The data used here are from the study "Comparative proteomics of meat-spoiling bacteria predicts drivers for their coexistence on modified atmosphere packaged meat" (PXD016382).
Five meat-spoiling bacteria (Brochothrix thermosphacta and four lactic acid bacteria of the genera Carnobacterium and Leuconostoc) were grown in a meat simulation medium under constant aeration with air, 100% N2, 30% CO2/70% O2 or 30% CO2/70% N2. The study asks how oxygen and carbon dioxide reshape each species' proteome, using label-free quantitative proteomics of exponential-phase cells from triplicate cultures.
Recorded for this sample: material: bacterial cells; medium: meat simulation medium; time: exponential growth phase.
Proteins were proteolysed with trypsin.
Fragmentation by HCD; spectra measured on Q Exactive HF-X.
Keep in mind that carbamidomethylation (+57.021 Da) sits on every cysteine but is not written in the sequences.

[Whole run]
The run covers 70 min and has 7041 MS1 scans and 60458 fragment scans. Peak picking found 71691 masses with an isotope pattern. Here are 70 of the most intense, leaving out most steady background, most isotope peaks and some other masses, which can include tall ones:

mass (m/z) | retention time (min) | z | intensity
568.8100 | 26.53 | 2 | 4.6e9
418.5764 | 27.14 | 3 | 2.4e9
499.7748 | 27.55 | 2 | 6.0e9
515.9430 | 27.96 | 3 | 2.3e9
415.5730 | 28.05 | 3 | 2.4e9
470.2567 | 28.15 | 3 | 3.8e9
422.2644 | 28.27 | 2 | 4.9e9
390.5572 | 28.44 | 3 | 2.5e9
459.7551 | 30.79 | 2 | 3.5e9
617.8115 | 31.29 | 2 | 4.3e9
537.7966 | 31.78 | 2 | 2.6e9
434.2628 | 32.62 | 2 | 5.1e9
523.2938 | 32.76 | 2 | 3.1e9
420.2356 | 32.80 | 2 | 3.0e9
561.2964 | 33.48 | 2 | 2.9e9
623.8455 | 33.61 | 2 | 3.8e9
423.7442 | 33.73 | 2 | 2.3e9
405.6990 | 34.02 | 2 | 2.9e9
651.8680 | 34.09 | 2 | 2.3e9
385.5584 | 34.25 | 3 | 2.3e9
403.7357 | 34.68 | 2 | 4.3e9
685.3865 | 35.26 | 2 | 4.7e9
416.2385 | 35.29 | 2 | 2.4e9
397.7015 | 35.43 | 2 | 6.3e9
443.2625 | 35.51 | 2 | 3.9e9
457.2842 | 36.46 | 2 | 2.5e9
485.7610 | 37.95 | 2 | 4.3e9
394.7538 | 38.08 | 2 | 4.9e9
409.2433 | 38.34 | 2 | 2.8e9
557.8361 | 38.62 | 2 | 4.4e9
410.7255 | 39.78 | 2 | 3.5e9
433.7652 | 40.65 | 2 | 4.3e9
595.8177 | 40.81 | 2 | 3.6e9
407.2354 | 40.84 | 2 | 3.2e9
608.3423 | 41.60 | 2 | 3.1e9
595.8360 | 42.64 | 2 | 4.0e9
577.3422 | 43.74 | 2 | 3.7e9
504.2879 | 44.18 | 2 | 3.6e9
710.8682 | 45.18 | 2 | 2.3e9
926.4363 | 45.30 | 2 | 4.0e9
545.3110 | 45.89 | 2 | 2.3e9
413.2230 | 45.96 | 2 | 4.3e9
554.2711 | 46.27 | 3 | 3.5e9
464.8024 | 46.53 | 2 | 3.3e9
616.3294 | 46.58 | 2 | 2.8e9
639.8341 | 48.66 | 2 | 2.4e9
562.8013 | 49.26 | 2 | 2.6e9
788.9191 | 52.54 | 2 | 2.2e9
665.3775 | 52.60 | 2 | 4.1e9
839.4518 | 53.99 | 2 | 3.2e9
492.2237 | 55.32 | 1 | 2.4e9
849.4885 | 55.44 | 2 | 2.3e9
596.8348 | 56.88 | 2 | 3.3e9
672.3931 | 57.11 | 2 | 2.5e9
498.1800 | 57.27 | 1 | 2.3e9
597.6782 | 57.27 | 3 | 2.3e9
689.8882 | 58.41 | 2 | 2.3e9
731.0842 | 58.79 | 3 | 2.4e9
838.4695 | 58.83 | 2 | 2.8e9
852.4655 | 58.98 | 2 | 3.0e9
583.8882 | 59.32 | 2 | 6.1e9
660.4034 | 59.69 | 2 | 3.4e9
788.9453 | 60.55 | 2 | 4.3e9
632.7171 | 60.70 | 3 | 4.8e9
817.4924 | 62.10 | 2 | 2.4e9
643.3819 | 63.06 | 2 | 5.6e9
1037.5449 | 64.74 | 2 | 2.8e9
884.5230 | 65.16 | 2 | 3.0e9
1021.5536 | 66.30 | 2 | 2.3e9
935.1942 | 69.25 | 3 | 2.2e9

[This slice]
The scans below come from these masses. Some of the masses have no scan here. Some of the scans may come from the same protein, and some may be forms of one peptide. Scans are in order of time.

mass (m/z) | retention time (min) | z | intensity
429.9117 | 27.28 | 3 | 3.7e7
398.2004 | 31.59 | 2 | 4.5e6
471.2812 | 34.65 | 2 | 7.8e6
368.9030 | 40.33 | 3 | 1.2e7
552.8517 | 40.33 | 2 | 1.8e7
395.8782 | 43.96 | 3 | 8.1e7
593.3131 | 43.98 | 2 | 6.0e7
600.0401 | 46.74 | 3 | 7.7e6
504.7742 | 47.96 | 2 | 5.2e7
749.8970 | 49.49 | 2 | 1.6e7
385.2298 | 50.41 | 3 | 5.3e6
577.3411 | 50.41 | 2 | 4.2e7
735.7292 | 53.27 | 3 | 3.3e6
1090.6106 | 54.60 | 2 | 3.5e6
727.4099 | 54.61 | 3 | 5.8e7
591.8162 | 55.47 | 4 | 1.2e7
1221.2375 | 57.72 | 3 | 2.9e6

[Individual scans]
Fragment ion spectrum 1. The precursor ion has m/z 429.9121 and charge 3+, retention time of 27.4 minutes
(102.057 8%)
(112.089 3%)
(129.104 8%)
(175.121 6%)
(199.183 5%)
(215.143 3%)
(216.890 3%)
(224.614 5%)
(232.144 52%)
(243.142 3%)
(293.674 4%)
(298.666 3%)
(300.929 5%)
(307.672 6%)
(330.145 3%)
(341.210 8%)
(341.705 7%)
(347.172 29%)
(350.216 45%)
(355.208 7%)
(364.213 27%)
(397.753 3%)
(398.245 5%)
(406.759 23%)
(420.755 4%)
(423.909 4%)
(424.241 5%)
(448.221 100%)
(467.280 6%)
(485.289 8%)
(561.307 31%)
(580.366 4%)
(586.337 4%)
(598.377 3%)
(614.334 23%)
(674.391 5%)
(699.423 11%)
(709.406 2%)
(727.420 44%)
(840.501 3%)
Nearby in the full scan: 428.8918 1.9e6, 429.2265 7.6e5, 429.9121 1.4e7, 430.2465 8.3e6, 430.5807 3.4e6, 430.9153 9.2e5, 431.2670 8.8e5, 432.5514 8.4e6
Putative IDs: no peptide assigned

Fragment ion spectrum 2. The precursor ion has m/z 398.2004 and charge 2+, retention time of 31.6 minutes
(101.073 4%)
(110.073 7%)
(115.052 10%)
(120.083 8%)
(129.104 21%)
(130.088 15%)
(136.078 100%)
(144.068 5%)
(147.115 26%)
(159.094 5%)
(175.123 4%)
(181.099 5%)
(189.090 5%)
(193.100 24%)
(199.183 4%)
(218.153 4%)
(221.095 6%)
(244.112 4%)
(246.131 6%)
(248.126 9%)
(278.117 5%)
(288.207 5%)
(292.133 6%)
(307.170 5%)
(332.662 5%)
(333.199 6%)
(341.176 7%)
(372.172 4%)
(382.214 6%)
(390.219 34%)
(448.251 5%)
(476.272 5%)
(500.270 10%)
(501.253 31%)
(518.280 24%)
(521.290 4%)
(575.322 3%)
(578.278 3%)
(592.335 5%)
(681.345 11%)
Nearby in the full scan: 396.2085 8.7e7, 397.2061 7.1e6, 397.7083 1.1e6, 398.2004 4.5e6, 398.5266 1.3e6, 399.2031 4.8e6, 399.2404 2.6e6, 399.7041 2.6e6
Putative IDs:
- GGYQGWK, probability 95%
Source protein: Putative sulfur transferase (yqhL, A0A2X0QVP0)
Assignments:
(101.073 4%) <immonium Q>
(110.073 7%) <?>
(115.052 10%) <b2>
(120.083 8%) <?>
(129.104 21%) <y1-H2O>
(130.088 15%) <y1-NH3>
(136.078 100%) <immonium Y>
(144.068 5%) <?>
(147.115 26%) <y1>
(159.094 5%) <immonium W>
(175.123 4%) <?>
(181.099 5%) <?>
(189.090 5%) <?>
(193.100 24%) <int GY-CO>
(199.183 4%) <?>
(218.153 4%) <?>
(221.095 6%) <int GY>
(244.112 4%) <int GW>
(246.131 6%) <?>
(248.126 9%) <?>
(278.117 5%) <b3>
(288.207 5%) <?>
(292.133 6%) <int YQ>
(307.170 5%) <?>
(332.662 5%) <y5-NH3²⁺>
(333.199 6%) <y2>
(341.176 7%) <y5²⁺>
(372.172 4%) <int QGW>
(382.214 6%) <?>
(390.219 34%) <y3>
(448.251 5%) <?>
(476.272 5%) <?>
(500.270 10%) <y4-H2O>
(501.253 31%) <y4-NH3>
(518.280 24%) <y4>
(521.290 4%) <?>
(575.322 3%) <?>
(578.278 3%) <?>
(592.335 5%) <?>
(681.345 11%) <y5>

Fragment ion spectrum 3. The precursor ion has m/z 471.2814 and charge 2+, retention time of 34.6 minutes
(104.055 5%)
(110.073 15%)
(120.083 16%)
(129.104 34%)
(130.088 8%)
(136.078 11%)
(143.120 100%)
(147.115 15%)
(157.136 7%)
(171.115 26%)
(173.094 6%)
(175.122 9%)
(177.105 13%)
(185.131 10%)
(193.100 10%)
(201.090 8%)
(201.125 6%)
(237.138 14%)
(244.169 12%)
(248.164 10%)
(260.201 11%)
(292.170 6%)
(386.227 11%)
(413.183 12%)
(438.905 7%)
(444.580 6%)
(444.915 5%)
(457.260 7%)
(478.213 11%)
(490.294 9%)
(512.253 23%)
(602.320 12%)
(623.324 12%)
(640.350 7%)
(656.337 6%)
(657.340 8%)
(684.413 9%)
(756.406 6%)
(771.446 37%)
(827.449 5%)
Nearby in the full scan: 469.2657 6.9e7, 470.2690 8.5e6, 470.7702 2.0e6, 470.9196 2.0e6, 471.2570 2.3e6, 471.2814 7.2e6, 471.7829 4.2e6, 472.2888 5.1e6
Putative IDs:
- GLSSTHVKL, probability 90%
Source protein: Cell-shape determining protein MreD (mreD, A0A1D2LTC7)
Assignments:
(104.055 5%) <?>
(110.073 15%) <immonium H>
(120.083 16%) <?>
(129.104 34%) <?>
(130.088 8%) <?>
(136.078 11%) <?>
(143.120 100%) <a2>
(147.115 15%) <?>
(157.136 7%) <?>
(171.115 26%) <b2>
(173.094 6%) <?>
(175.122 9%) <?>
(177.105 13%) <?>
(185.131 10%) <?>
(193.100 10%) <?>
(201.090 8%) <?>
(201.125 6%) <?>
(237.138 14%) <?>
(244.169 12%) <?>
(248.164 10%) <?>
(260.201 11%) <y2>
(292.170 6%) <?>
(386.227 11%) <y7²⁺>
(413.183 12%) <int SSTH>
(438.905 7%) <?>
(444.580 6%) <?>
(444.915 5%) <?>
(457.260 7%) <?>
(478.213 11%) <?>
(490.294 9%) <?>
(512.253 23%) <?>
(602.320 12%) <?>
(623.324 12%) <?>
(640.350 7%) <?>
(656.337 6%) <?>
(657.340 8%) <?>
(684.413 9%) <y6>
(756.406 6%) <?>
(771.446 37%) <y7>
(827.449 5%) <?>

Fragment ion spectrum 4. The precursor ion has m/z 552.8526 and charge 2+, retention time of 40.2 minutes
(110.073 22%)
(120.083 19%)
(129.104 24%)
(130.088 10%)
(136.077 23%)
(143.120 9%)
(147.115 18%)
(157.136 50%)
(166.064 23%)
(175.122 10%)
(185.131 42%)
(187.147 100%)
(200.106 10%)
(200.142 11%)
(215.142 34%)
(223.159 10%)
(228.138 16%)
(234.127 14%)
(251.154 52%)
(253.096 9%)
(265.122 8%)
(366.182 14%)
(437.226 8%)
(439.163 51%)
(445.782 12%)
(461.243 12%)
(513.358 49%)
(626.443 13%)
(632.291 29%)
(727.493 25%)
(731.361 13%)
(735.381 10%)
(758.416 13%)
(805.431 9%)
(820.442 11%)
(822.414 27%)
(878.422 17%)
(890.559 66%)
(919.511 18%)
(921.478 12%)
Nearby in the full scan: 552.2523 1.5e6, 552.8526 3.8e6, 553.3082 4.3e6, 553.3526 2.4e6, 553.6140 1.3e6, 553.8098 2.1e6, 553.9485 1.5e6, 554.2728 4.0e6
Putative IDs:
- TIYTIPIRK, probability 99%
Source protein: Peptide ABC transporter substrate-binding protein (CNY62_04355, A0A1D2LU74)
Assignments:
(110.073 22%) <?>
(120.083 19%) <?>
(129.104 24%) <y1-H2O>
(130.088 10%) <y1-NH3>
(136.077 23%) <immonium Y>
(143.120 9%) <?>
(147.115 18%) <y1>
(157.136 50%) <?>
(166.064 23%) <?>
(175.122 10%) <?>
(185.131 42%) <?>
(187.147 100%) <a2>
(200.106 10%) <?>
(200.142 11%) <?>
(215.142 34%) <b2>
(223.159 10%) <?>
(228.138 16%) <?>
(234.127 14%) <?>
(251.154 52%) <?>
(253.096 9%) <?>
(265.122 8%) <?>
(366.182 14%) <?>
(437.226 8%) <?>
(439.163 51%) <?>
(445.782 12%) <y7²⁺>
(461.243 12%) <b4-H2O>
(513.358 49%) <y4>
(626.443 13%) <y5>
(632.291 29%) <?>
(727.493 25%) <y6>
(731.361 13%) <?>
(735.381 10%) <?>
(758.416 13%) <?>
(805.431 9%) <?>
(820.442 11%) <?>
(822.414 27%) <?>
(878.422 17%) <?>
(890.559 66%) <y7>
(919.511 18%) <?>
(921.478 12%) <?>

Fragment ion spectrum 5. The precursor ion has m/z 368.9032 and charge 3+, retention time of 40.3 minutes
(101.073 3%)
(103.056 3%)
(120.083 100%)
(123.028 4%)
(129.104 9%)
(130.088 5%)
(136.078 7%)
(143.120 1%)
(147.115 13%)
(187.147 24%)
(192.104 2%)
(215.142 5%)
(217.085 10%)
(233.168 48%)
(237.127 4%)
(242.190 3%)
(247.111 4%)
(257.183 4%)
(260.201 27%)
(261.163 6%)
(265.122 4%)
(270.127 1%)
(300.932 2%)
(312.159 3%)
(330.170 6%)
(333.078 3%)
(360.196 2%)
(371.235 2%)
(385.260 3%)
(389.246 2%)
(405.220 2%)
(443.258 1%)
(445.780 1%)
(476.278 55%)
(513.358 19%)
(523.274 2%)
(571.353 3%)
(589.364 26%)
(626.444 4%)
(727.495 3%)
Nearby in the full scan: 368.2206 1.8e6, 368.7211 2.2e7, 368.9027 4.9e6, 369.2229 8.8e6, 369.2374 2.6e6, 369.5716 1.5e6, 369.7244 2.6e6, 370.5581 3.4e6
Same neutral mass as scan 4, in a different charge state and at about the same time. Recurring here: scan 4's b2, y1, y4, y5, y6 and y7²⁺.
Putative IDs:
- TIYTIPIRK, probability 98%
Source protein: Peptide ABC transporter substrate-binding protein (CNY62_04355, A0A1D2LU74)
Assignments:
(101.073 3%) <?>
(103.056 3%) <?>
(120.083 100%) <?>
(123.028 4%) <?>
(129.104 9%) <y1-H2O>
(130.088 5%) <y1-NH3>
(136.078 7%) <immonium Y>
(143.120 1%) <?>
(147.115 13%) <y1>
(187.147 24%) <a2>
(192.104 2%) <?>
(215.142 5%) <b2>
(217.085 10%) <?>
(233.168 48%) <?>
(237.127 4%) <?>
(242.190 3%) <?>
(247.111 4%) <?>
(257.183 4%) <y4²⁺>
(260.201 27%) <?>
(261.163 6%) <?>
(265.122 4%) <?>
(270.127 1%) <?>
(300.932 2%) <?>
(312.159 3%) <?>
(330.170 6%) <?>
(333.078 3%) <?>
(360.196 2%) <b3-H2O>
(371.235 2%) <?>
(385.260 3%) <?>
(389.246 2%) <?>
(405.220 2%) <?>
(443.258 1%) <?>
(445.780 1%) <y7²⁺>
(476.278 55%) <?>
(513.358 19%) <y4>
(523.274 2%) <?>
(571.353 3%) <?>
(589.364 26%) <?>
(626.444 4%) <y5>
(727.495 3%) <y6>

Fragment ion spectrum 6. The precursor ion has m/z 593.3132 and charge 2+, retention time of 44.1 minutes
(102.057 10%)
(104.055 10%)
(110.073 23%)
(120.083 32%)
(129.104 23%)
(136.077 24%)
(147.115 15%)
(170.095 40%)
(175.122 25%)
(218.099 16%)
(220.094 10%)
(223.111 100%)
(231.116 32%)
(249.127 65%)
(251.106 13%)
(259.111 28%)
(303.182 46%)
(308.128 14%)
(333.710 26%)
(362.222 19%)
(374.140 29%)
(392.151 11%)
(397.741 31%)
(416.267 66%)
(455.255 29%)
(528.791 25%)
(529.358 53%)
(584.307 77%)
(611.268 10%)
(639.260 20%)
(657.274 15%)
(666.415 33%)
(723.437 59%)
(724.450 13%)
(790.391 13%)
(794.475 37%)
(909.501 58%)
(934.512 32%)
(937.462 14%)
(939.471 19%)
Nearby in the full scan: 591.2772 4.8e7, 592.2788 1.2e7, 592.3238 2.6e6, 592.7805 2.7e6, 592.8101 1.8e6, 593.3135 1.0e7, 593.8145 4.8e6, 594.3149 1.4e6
Putative IDs:
- EFDAGHILGAR, probability 99%
Source protein: Putative sulfur transferase (yqhL, A0A2X0QVP0)
Assignments:
(102.057 10%) <a1>
(104.055 10%) <?>
(110.073 23%) <immonium H>
(120.083 32%) <immonium F>
(129.104 23%) <?>
(136.077 24%) <?>
(147.115 15%) <?>
(170.095 40%) <?>
(175.122 25%) <y1>
(218.099 16%) <?>
(220.094 10%) <?>
(223.111 100%) <?>
(231.116 32%) <?>
(249.127 65%) <a2>
(251.106 13%) <?>
(259.111 28%) <b2-H2O>
(303.182 46%) <y3>
(308.128 14%) <?>
(333.710 26%) <y6²⁺>
(362.222 19%) <y7²⁺>
(374.140 29%) <b3-H2O>
(392.151 11%) <b3>
(397.741 31%) <y8²⁺>
(416.267 66%) <y4>
(455.255 29%) <y9²⁺>
(528.791 25%) <y10²⁺>
(529.358 53%) <y5>
(584.307 77%) <p-H2O²⁺>
(611.268 10%) <?>
(639.260 20%) <b6-H2O>
(657.274 15%) <b6>
(666.415 33%) <y6>
(723.437 59%) <y7>
(724.450 13%) <?>
(790.391 13%) <?>
(794.475 37%) <y8>
(909.501 58%) <y9>
(934.512 32%) <?>
(937.462 14%) <?>
(939.471 19%) <?>

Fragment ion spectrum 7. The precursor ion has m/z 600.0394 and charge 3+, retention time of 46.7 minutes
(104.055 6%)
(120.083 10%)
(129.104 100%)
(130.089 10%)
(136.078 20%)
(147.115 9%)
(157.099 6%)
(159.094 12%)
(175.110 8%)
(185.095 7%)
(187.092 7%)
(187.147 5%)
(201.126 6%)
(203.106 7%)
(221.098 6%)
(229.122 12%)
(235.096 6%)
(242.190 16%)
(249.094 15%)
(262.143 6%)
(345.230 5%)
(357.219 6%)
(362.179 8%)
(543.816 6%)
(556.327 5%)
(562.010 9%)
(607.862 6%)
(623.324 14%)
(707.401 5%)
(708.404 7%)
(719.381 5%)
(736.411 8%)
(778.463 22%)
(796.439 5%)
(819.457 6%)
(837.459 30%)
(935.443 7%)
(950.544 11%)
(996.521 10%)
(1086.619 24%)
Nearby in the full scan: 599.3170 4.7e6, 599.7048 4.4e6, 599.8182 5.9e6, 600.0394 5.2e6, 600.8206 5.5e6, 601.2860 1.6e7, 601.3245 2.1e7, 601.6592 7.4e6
Putative IDs:
- LKDIIKPGITTLEIDK as its M+1 isotope, probability 90%
Source protein: Methionine aminopeptidase (map, A0A1D2LYX7)
Assignments:
(104.055 6%) <?>
(120.083 10%) <?>
(129.104 100%) <y1-H2O>
(130.089 10%) <y1-NH3>
(136.078 20%) <?>
(147.115 9%) <y1>
(157.099 6%) <?>
(159.094 12%) <?>
(175.110 8%) <?>
(185.095 7%) <?>
(187.092 7%) <?>
(187.147 5%) <?>
(201.126 6%) <?>
(203.106 7%) <?>
(221.098 6%) <?>
(229.122 12%) <?>
(235.096 6%) <?>
(242.190 16%) <b2>
(249.094 15%) <?>
(262.143 6%) <y2>
(345.230 5%) <?>
(357.219 6%) <b3>
(362.179 8%) <?>
(543.816 6%) <y10²⁺>
(556.327 5%) <?>
(562.010 9%) <y15³⁺>
(607.862 6%) <y11²⁺>
(623.324 14%) <?>
(707.401 5%) <?>
(708.404 7%) <?>
(719.381 5%) <?>
(736.411 8%) <?>
(778.463 22%) <y14²⁺>
(796.439 5%) <?>
(819.457 6%) <y7>
(837.459 30%) <?>
(935.443 7%) <?>
(950.544 11%) <?>
(996.521 10%) <?>
(1086.619 24%) <y10>

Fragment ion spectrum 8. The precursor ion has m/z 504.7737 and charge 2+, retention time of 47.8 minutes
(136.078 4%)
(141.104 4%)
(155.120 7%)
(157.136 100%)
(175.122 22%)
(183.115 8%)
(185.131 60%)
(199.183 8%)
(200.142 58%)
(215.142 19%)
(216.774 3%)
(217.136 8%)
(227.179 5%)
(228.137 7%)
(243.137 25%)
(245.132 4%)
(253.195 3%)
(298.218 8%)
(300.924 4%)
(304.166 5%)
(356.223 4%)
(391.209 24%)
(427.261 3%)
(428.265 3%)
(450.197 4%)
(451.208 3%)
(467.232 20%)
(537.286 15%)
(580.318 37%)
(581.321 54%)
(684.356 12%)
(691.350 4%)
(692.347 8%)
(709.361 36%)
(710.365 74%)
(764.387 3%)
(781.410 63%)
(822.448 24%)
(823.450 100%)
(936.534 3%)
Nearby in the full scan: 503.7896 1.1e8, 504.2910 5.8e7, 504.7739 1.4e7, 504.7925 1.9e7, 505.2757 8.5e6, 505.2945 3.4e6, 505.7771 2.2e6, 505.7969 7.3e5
Putative IDs:
- NIPFSQFR, probability 80%
- anything else, probability 20%
Source protein: Putative sulfur transferase (yqhL, A0A2X0QVP0), if the peptide is right
Assignments:
(136.078 4%) <?>
(141.104 4%) <?>
(155.120 7%) <?>
(157.136 100%) <?>
(175.122 22%) <y1>
(183.115 8%) <?>
(185.131 60%) <?>
(199.183 8%) <?>
(200.142 58%) <a2>
(215.142 19%) <?>
(216.774 3%) <?>
(217.136 8%) <?>
(227.179 5%) <?>
(228.137 7%) <b2>
(243.137 25%) <?>
(245.132 4%) <?>
(253.195 3%) <?>
(298.218 8%) <?>
(300.924 4%) <?>
(304.166 5%) <?>
(356.223 4%) <?>
(391.209 24%) <y6²⁺>
(427.261 3%) <?>
(428.265 3%) <?>
(450.197 4%) <?>
(451.208 3%) <?>
(467.232 20%) <?>
(537.286 15%) <y4>
(580.318 37%) <?>
(581.321 54%) <?>
(684.356 12%) <y5>
(691.350 4%) <?>
(692.347 8%) <?>
(709.361 36%) <?>
(710.365 74%) <?>
(764.387 3%) <y6-NH3>
(781.410 63%) <y6>
(822.448 24%) <?>
(823.450 100%) <?>
(936.534 3%) <?>

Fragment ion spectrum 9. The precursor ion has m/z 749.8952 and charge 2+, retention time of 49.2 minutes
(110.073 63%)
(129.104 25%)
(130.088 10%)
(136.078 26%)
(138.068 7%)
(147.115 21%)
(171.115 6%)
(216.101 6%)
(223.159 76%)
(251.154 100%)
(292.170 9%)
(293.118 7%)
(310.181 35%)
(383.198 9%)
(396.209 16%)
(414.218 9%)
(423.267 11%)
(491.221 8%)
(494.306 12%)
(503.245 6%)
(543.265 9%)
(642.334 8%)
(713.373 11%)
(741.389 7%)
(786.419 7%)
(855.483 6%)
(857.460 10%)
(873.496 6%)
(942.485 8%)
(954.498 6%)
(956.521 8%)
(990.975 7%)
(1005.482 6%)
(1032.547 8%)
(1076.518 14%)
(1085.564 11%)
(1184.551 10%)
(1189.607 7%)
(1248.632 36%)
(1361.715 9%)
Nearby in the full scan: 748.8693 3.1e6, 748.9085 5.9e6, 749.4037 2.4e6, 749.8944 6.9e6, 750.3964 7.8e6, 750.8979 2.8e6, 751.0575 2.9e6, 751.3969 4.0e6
Putative IDs:
- HLYEVAYEALYK, probability 99%
Source protein: Methionine aminopeptidase (map, A0A1D2LYX7)
Assignments:
(110.073 63%) <immonium H>
(129.104 25%) <y1-H2O>
(130.088 10%) <y1-NH3>
(136.078 26%) <immonium Y>
(138.068 7%) <?>
(147.115 21%) <y1>
(171.115 6%) <int VA>
(216.101 6%) <?>
(223.159 76%) <a2>
(251.154 100%) <b2>
(292.170 9%) <y2-H2O>
(293.118 7%) <int YE>
(310.181 35%) <y2>
(383.198 9%) <?>
(396.209 16%) <b3-H2O>
(414.218 9%) <b3>
(423.267 11%) <y3>
(491.221 8%) <?>
(494.306 12%) <y4>
(503.245 6%) <b8²⁺>
(543.265 9%) <b4>
(642.334 8%) <b5>
(713.373 11%) <b6>
(741.389 7%) <?>
(786.419 7%) <y6>
(855.483 6%) <?>
(857.460 10%) <y7>
(873.496 6%) <?>
(942.485 8%) <?>
(954.498 6%) <?>
(956.521 8%) <y8>
(990.975 7%) <?>
(1005.482 6%) <b8>
(1032.547 8%) <?>
(1076.518 14%) <b9>
(1085.564 11%) <y9>
(1184.551 10%) <?>
(1189.607 7%) <b10>
(1248.632 36%) <y10>
(1361.715 9%) <y11>

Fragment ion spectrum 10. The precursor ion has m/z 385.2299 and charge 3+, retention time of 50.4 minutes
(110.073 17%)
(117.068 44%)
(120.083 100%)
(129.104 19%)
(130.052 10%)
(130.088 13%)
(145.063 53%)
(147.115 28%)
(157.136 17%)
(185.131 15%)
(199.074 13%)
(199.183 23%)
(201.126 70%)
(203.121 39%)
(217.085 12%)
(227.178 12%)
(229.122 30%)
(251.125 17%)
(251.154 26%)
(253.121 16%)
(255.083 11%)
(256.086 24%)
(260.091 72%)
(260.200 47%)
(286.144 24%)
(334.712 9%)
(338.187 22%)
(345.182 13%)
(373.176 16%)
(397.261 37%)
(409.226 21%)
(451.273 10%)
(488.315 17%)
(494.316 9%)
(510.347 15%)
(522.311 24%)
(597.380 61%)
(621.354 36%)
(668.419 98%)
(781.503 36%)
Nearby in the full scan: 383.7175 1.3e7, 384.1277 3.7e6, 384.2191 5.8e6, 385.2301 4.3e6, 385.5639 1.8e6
Putative IDs:
- SGDLLASIHLK, probability 99%
Source protein: Methionine aminopeptidase (map, A0A1D2LYX7)
Assignments:
(110.073 17%) <immonium H>
(117.068 44%) <a2>
(120.083 100%) <?>
(129.104 19%) <y1-H2O>
(130.052 10%) <?>
(130.088 13%) <y1-NH3>
(145.063 53%) <b2>
(147.115 28%) <y1>
(157.136 17%) <int LA-CO>
(185.131 15%) <int LA>
(199.074 13%) <?>
(199.183 23%) <int LL-CO>
(201.126 70%) <int SI>
(203.121 39%) <?>
(217.085 12%) <?>
(227.178 12%) <int LL>
(229.122 30%) <int DL>
(251.125 17%) <?>
(251.154 26%) <int IH>
(253.121 16%) <?>
(255.083 11%) <?>
(256.086 24%) <?>
(260.091 72%) <b3>
(260.200 47%) <y2>
(286.144 24%) <int GDL>
(334.712 9%) <y6²⁺>
(338.187 22%) <int SIH>
(345.182 13%) <a4>
(373.176 16%) <b4>
(397.261 37%) <y3>
(409.226 21%) <int ASIH>
(451.273 10%) <int SIHL>
(488.315 17%) <?>
(494.316 9%) <?>
(510.347 15%) <y4>
(522.311 24%) <?>
(597.380 61%) <y5>
(621.354 36%) <?>
(668.419 98%) <y6>
(781.503 36%) <y7>

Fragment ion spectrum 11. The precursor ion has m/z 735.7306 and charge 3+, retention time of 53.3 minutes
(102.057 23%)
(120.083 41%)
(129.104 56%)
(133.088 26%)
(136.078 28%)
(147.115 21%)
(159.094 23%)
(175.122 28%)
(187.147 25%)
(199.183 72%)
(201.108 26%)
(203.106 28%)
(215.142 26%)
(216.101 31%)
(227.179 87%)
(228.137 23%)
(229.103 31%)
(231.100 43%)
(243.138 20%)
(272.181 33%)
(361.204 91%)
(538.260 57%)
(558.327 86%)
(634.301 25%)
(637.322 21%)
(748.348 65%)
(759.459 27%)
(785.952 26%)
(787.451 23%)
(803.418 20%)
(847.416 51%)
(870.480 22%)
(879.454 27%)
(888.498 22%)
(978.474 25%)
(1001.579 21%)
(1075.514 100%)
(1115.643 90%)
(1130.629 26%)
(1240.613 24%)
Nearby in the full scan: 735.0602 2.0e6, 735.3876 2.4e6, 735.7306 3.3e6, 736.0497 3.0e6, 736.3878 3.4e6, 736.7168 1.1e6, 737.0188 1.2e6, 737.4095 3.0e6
Putative IDs:
- LKEGMVITIEPMINTGDWR as its M+2 isotope, probability 40%
- anything else, probability 60%
Source protein: Methionine aminopeptidase (map, A0A1D2LYX7), if the peptide is right
Assignments:
(102.057 23%) <?>
(120.083 41%) <?>
(129.104 56%) <?>
(133.088 26%) <?>
(136.078 28%) <?>
(147.115 21%) <?>
(159.094 23%) <immonium W>
(175.122 28%) <y1>
(187.147 25%) <?>
(199.183 72%) <?>
(201.108 26%) <?>
(203.106 28%) <?>
(215.142 26%) <?>
(216.101 31%) <?>
(227.179 87%) <?>
(228.137 23%) <?>
(229.103 31%) <?>
(231.100 43%) <?>
(243.138 20%) <?>
(272.181 33%) <?>
(361.204 91%) <y2>
(538.260 57%) <?>
(558.327 86%) <?>
(634.301 25%) <y5>
(637.322 21%) <?>
(748.348 65%) <y6>
(759.459 27%) <?>
(785.952 26%) <?>
(787.451 23%) <?>
(803.418 20%) <?>
(847.416 51%) <?>
(870.480 22%) <?>
(879.454 27%) <y15-H2O²⁺>
(888.498 22%) <?>
(978.474 25%) <?>
(1001.579 21%) <?>
(1075.514 100%) <?>
(1115.643 90%) <?>
(1130.629 26%) <?>
(1240.613 24%) <?>

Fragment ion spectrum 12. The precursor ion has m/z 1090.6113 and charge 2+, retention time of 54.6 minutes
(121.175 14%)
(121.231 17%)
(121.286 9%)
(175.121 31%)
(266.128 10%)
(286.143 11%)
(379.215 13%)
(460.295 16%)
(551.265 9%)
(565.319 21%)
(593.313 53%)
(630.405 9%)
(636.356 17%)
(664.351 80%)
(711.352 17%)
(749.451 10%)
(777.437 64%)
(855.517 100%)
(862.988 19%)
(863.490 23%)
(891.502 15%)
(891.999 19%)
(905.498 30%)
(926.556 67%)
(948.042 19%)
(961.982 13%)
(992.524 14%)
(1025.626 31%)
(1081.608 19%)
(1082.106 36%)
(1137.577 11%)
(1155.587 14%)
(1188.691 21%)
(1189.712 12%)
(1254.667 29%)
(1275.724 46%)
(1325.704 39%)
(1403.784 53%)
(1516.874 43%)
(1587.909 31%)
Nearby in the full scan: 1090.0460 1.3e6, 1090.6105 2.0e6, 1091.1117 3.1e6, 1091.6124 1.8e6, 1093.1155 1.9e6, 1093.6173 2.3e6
Putative IDs:
- IGDIGHAIQSYVAPQGLSVVR, probability 99%
Source protein: Methionine aminopeptidase (map, A0A1D2LYX7)
Assignments:
(121.175 14%) <?>
(121.231 17%) <?>
(121.286 9%) <?>
(175.121 31%) <y1>
(266.128 10%) <int GHA>
(286.143 11%) <b3>
(379.215 13%) <int IGHA>
(460.295 16%) <y4>
(551.265 9%) <?>
(565.319 21%) <a6>
(593.313 53%) <b6>
(630.405 9%) <y6>
(636.356 17%) <a7>
(664.351 80%) <b7>
(711.352 17%) <?>
(749.451 10%) <?>
(777.437 64%) <b8>
(855.517 100%) <y8>
(862.988 19%) <y16²⁺>
(863.490 23%) <y16²⁺ isotope>
(891.502 15%) <y17²⁺>
(891.999 19%) <y17²⁺ isotope>
(905.498 30%) <b9>
(926.556 67%) <y9>
(948.042 19%) <y18²⁺>
(961.982 13%) <?>
(992.524 14%) <b10>
(1025.626 31%) <y10>
(1081.608 19%) <p-H2O²⁺>
(1082.106 36%) <p-NH3²⁺>
(1137.577 11%) <b11-H2O>
(1155.587 14%) <b11>
(1188.691 21%) <y11>
(1189.712 12%) <?>
(1254.667 29%) <b12>
(1275.724 46%) <y12>
(1325.704 39%) <b13>
(1403.784 53%) <y13>
(1516.874 43%) <y14>
(1587.909 31%) <y15>

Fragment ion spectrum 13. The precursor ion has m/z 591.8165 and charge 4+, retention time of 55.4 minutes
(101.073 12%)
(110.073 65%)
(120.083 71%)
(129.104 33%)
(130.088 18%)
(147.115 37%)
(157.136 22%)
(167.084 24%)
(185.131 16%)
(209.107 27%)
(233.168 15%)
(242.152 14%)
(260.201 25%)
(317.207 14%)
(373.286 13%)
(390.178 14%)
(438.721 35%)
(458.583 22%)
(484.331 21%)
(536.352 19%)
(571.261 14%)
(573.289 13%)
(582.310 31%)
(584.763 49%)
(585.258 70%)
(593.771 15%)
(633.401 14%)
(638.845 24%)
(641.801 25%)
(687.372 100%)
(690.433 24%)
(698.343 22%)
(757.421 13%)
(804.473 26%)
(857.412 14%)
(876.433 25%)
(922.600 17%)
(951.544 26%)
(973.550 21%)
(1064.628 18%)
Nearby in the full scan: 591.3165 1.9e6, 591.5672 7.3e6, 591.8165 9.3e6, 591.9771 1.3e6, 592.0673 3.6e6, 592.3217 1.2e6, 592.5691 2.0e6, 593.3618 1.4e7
Putative IDs:
- QGDKFGTDAEHILFNGPYIIK as its M+1 isotope, probability 90%
Source protein: Peptide ABC transporter substrate-binding protein (CNY62_04355, A0A1D2LU74)
Assignments:
(101.073 12%) <a1>
(110.073 65%) <immonium H>
(120.083 71%) <immonium F>
(129.104 33%) <y1-H2O>
(130.088 18%) <y1-NH3>
(147.115 37%) <y1>
(157.136 22%) <?>
(167.084 24%) <?>
(185.131 16%) <?>
(209.107 27%) <?>
(233.168 15%) <?>
(242.152 14%) <?>
(260.201 25%) <y2>
(317.207 14%) <y5²⁺>
(373.286 13%) <y3>
(390.178 14%) <?>
(438.721 35%) <?>
(458.583 22%) <?>
(484.331 21%) <?>
(536.352 19%) <y4>
(571.261 14%) <?>
(573.289 13%) <?>
(582.310 31%) <?>
(584.763 49%) <b11-H2O²⁺>
(585.258 70%) <b11-NH3²⁺>
(593.771 15%) <b11²⁺>
(633.401 14%) <y5>
(638.845 24%) <?>
(641.801 25%) <b12-NH3²⁺>
(687.372 100%) <?>
(690.433 24%) <y6>
(698.343 22%) <b13-NH3²⁺>
(757.421 13%) <?>
(804.473 26%) <y7>
(857.412 14%) <b16-NH3²⁺>
(876.433 25%) <?>
(922.600 17%) <?>
(951.544 26%) <y8>
(973.550 21%) <?>
(1064.628 18%) <y9>

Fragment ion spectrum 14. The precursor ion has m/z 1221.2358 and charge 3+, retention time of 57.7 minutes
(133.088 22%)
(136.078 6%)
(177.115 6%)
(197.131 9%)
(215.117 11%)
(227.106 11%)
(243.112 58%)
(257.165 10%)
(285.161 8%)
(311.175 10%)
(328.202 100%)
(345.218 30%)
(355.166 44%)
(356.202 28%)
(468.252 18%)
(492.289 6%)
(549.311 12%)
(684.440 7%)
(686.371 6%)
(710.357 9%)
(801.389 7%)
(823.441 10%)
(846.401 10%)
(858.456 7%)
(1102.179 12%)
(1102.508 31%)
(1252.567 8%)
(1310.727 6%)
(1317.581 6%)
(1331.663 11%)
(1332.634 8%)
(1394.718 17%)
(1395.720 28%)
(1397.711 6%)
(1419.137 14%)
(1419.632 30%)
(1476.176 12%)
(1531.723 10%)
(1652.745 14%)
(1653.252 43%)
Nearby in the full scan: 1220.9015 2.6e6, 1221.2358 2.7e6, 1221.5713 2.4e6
Putative IDs:
- AGGGIPEQIGFEGYEYATCQSLN[Deamidated]EEICHGFPTK as its M+1 isotope, probability 30%
- AGGGIPEQIGFEGYEYATCQ[Deamidated]SLNEEICHGFPTK as its M+1 isotope, probability 30%
- AGGGIPEQIGFEGYEYATCQSLNEEICHGFPTK as its M+2 isotope, probability 30%
A deamidated peptide is hard to tell from a heavier isotope of the unmodified one.
Source protein: Methionine aminopeptidase (map, A0A1D2LYX7)
Assignments for the first candidate:
(133.088 22%) <?>
(136.078 6%) <immonium Y>
(177.115 6%) <?>
(197.131 9%) <?>
(215.117 11%) <a4>
(227.106 11%) <?>
(243.112 58%) <b4>
(257.165 10%) <?>
(285.161 8%) <int GGGI>
(311.175 10%) <?>
(328.202 100%) <a5>
(345.218 30%) <y3>
(355.166 44%) <int PEQ>
(356.202 28%) <b5>
(468.252 18%) <int IPEQ>
(492.289 6%) <y4>
(549.311 12%) <y5>
(684.440 7%) <?>
(686.371 6%) <y6>
(710.357 9%) <b8>
(801.389 7%) <?>
(823.441 10%) <b9>
(846.401 10%) <y7>
(858.456 7%) <?>
(1102.179 12%) <?>
(1102.508 31%) <?>
(1252.567 8%) <?>
(1310.727 6%) <?>
(1317.581 6%) <y22²⁺>
(1331.663 11%) <?>
(1332.634 8%) <?>
(1394.718 17%) <?>
(1395.720 28%) <?>
(1397.711 6%) <?>
(1419.137 14%) <?>
(1419.632 30%) <y24²⁺>
(1476.176 12%) <y25²⁺>
(1531.723 10%) <?>
(1652.745 14%) <?>
(1653.252 43%) <y28²⁺>

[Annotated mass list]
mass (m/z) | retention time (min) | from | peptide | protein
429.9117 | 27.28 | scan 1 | unlabelled | -
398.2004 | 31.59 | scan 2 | GGYQGWK | yqhL
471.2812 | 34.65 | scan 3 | GLSSTHVKL | mreD
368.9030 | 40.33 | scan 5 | TIYTIPIRK | Peptide ABC transporter substrate-binding protein (A0A1D2LU74)
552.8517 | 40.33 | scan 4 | TIYTIPIRK | Peptide ABC transporter substrate-binding protein (A0A1D2LU74)
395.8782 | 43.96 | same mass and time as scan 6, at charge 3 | EFDAGHILGAR | yqhL
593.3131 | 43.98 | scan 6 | EFDAGHILGAR | yqhL
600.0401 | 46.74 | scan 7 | LKDIIKPGITTLEIDK as its M+1 isotope | map
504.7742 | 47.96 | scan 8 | NIPFSQFR (uncertain) | yqhL, if the peptide is right
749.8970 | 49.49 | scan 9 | HLYEVAYEALYK | map
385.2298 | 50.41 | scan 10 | SGDLLASIHLK | map
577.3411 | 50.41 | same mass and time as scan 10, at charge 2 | SGDLLASIHLK | map
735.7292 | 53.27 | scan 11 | LKEGMVITIEPMINTGDWR as its M+2 isotope (only a guess) | map, if the peptide is right
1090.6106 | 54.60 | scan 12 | IGDIGHAIQSYVAPQGLSVVR | map
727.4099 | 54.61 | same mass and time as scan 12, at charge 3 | IGDIGHAIQSYVAPQGLSVVR | map
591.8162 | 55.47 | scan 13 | QGDKFGTDAEHILFNGPYIIK as its M+1 isotope | Peptide ABC transporter substrate-binding protein (A0A1D2LU74)
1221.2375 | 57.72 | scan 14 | AGGGIPEQIGFEGYEYATCQSLN[Deamidated]EEICHGFPTK as its M+1 isotope (uncertain) | map

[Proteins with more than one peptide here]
- Scans 2 and 6: 2 peptides of Putative sulfur transferase (yqhL, A0A2X0QVP0). These scans cover residues 54-64 and 114-120 of its 126 residues. Scan 8 may belong here too.
- Scans 4, 5 and 13: 2 peptides of Peptide ABC transporter substrate-binding protein (CNY62_04355, A0A1D2LU74). These scans cover residues 102-110 and 206-226 of its 556 residues.
- Scans 7, 9, 10, 12 and 14: 5 peptides of Methionine aminopeptidase (map, A0A1D2LYX7). These scans cover residues 16-42, 50-82, 121-132 and 143-163 of its 254 residues. Scan 11 may belong here too.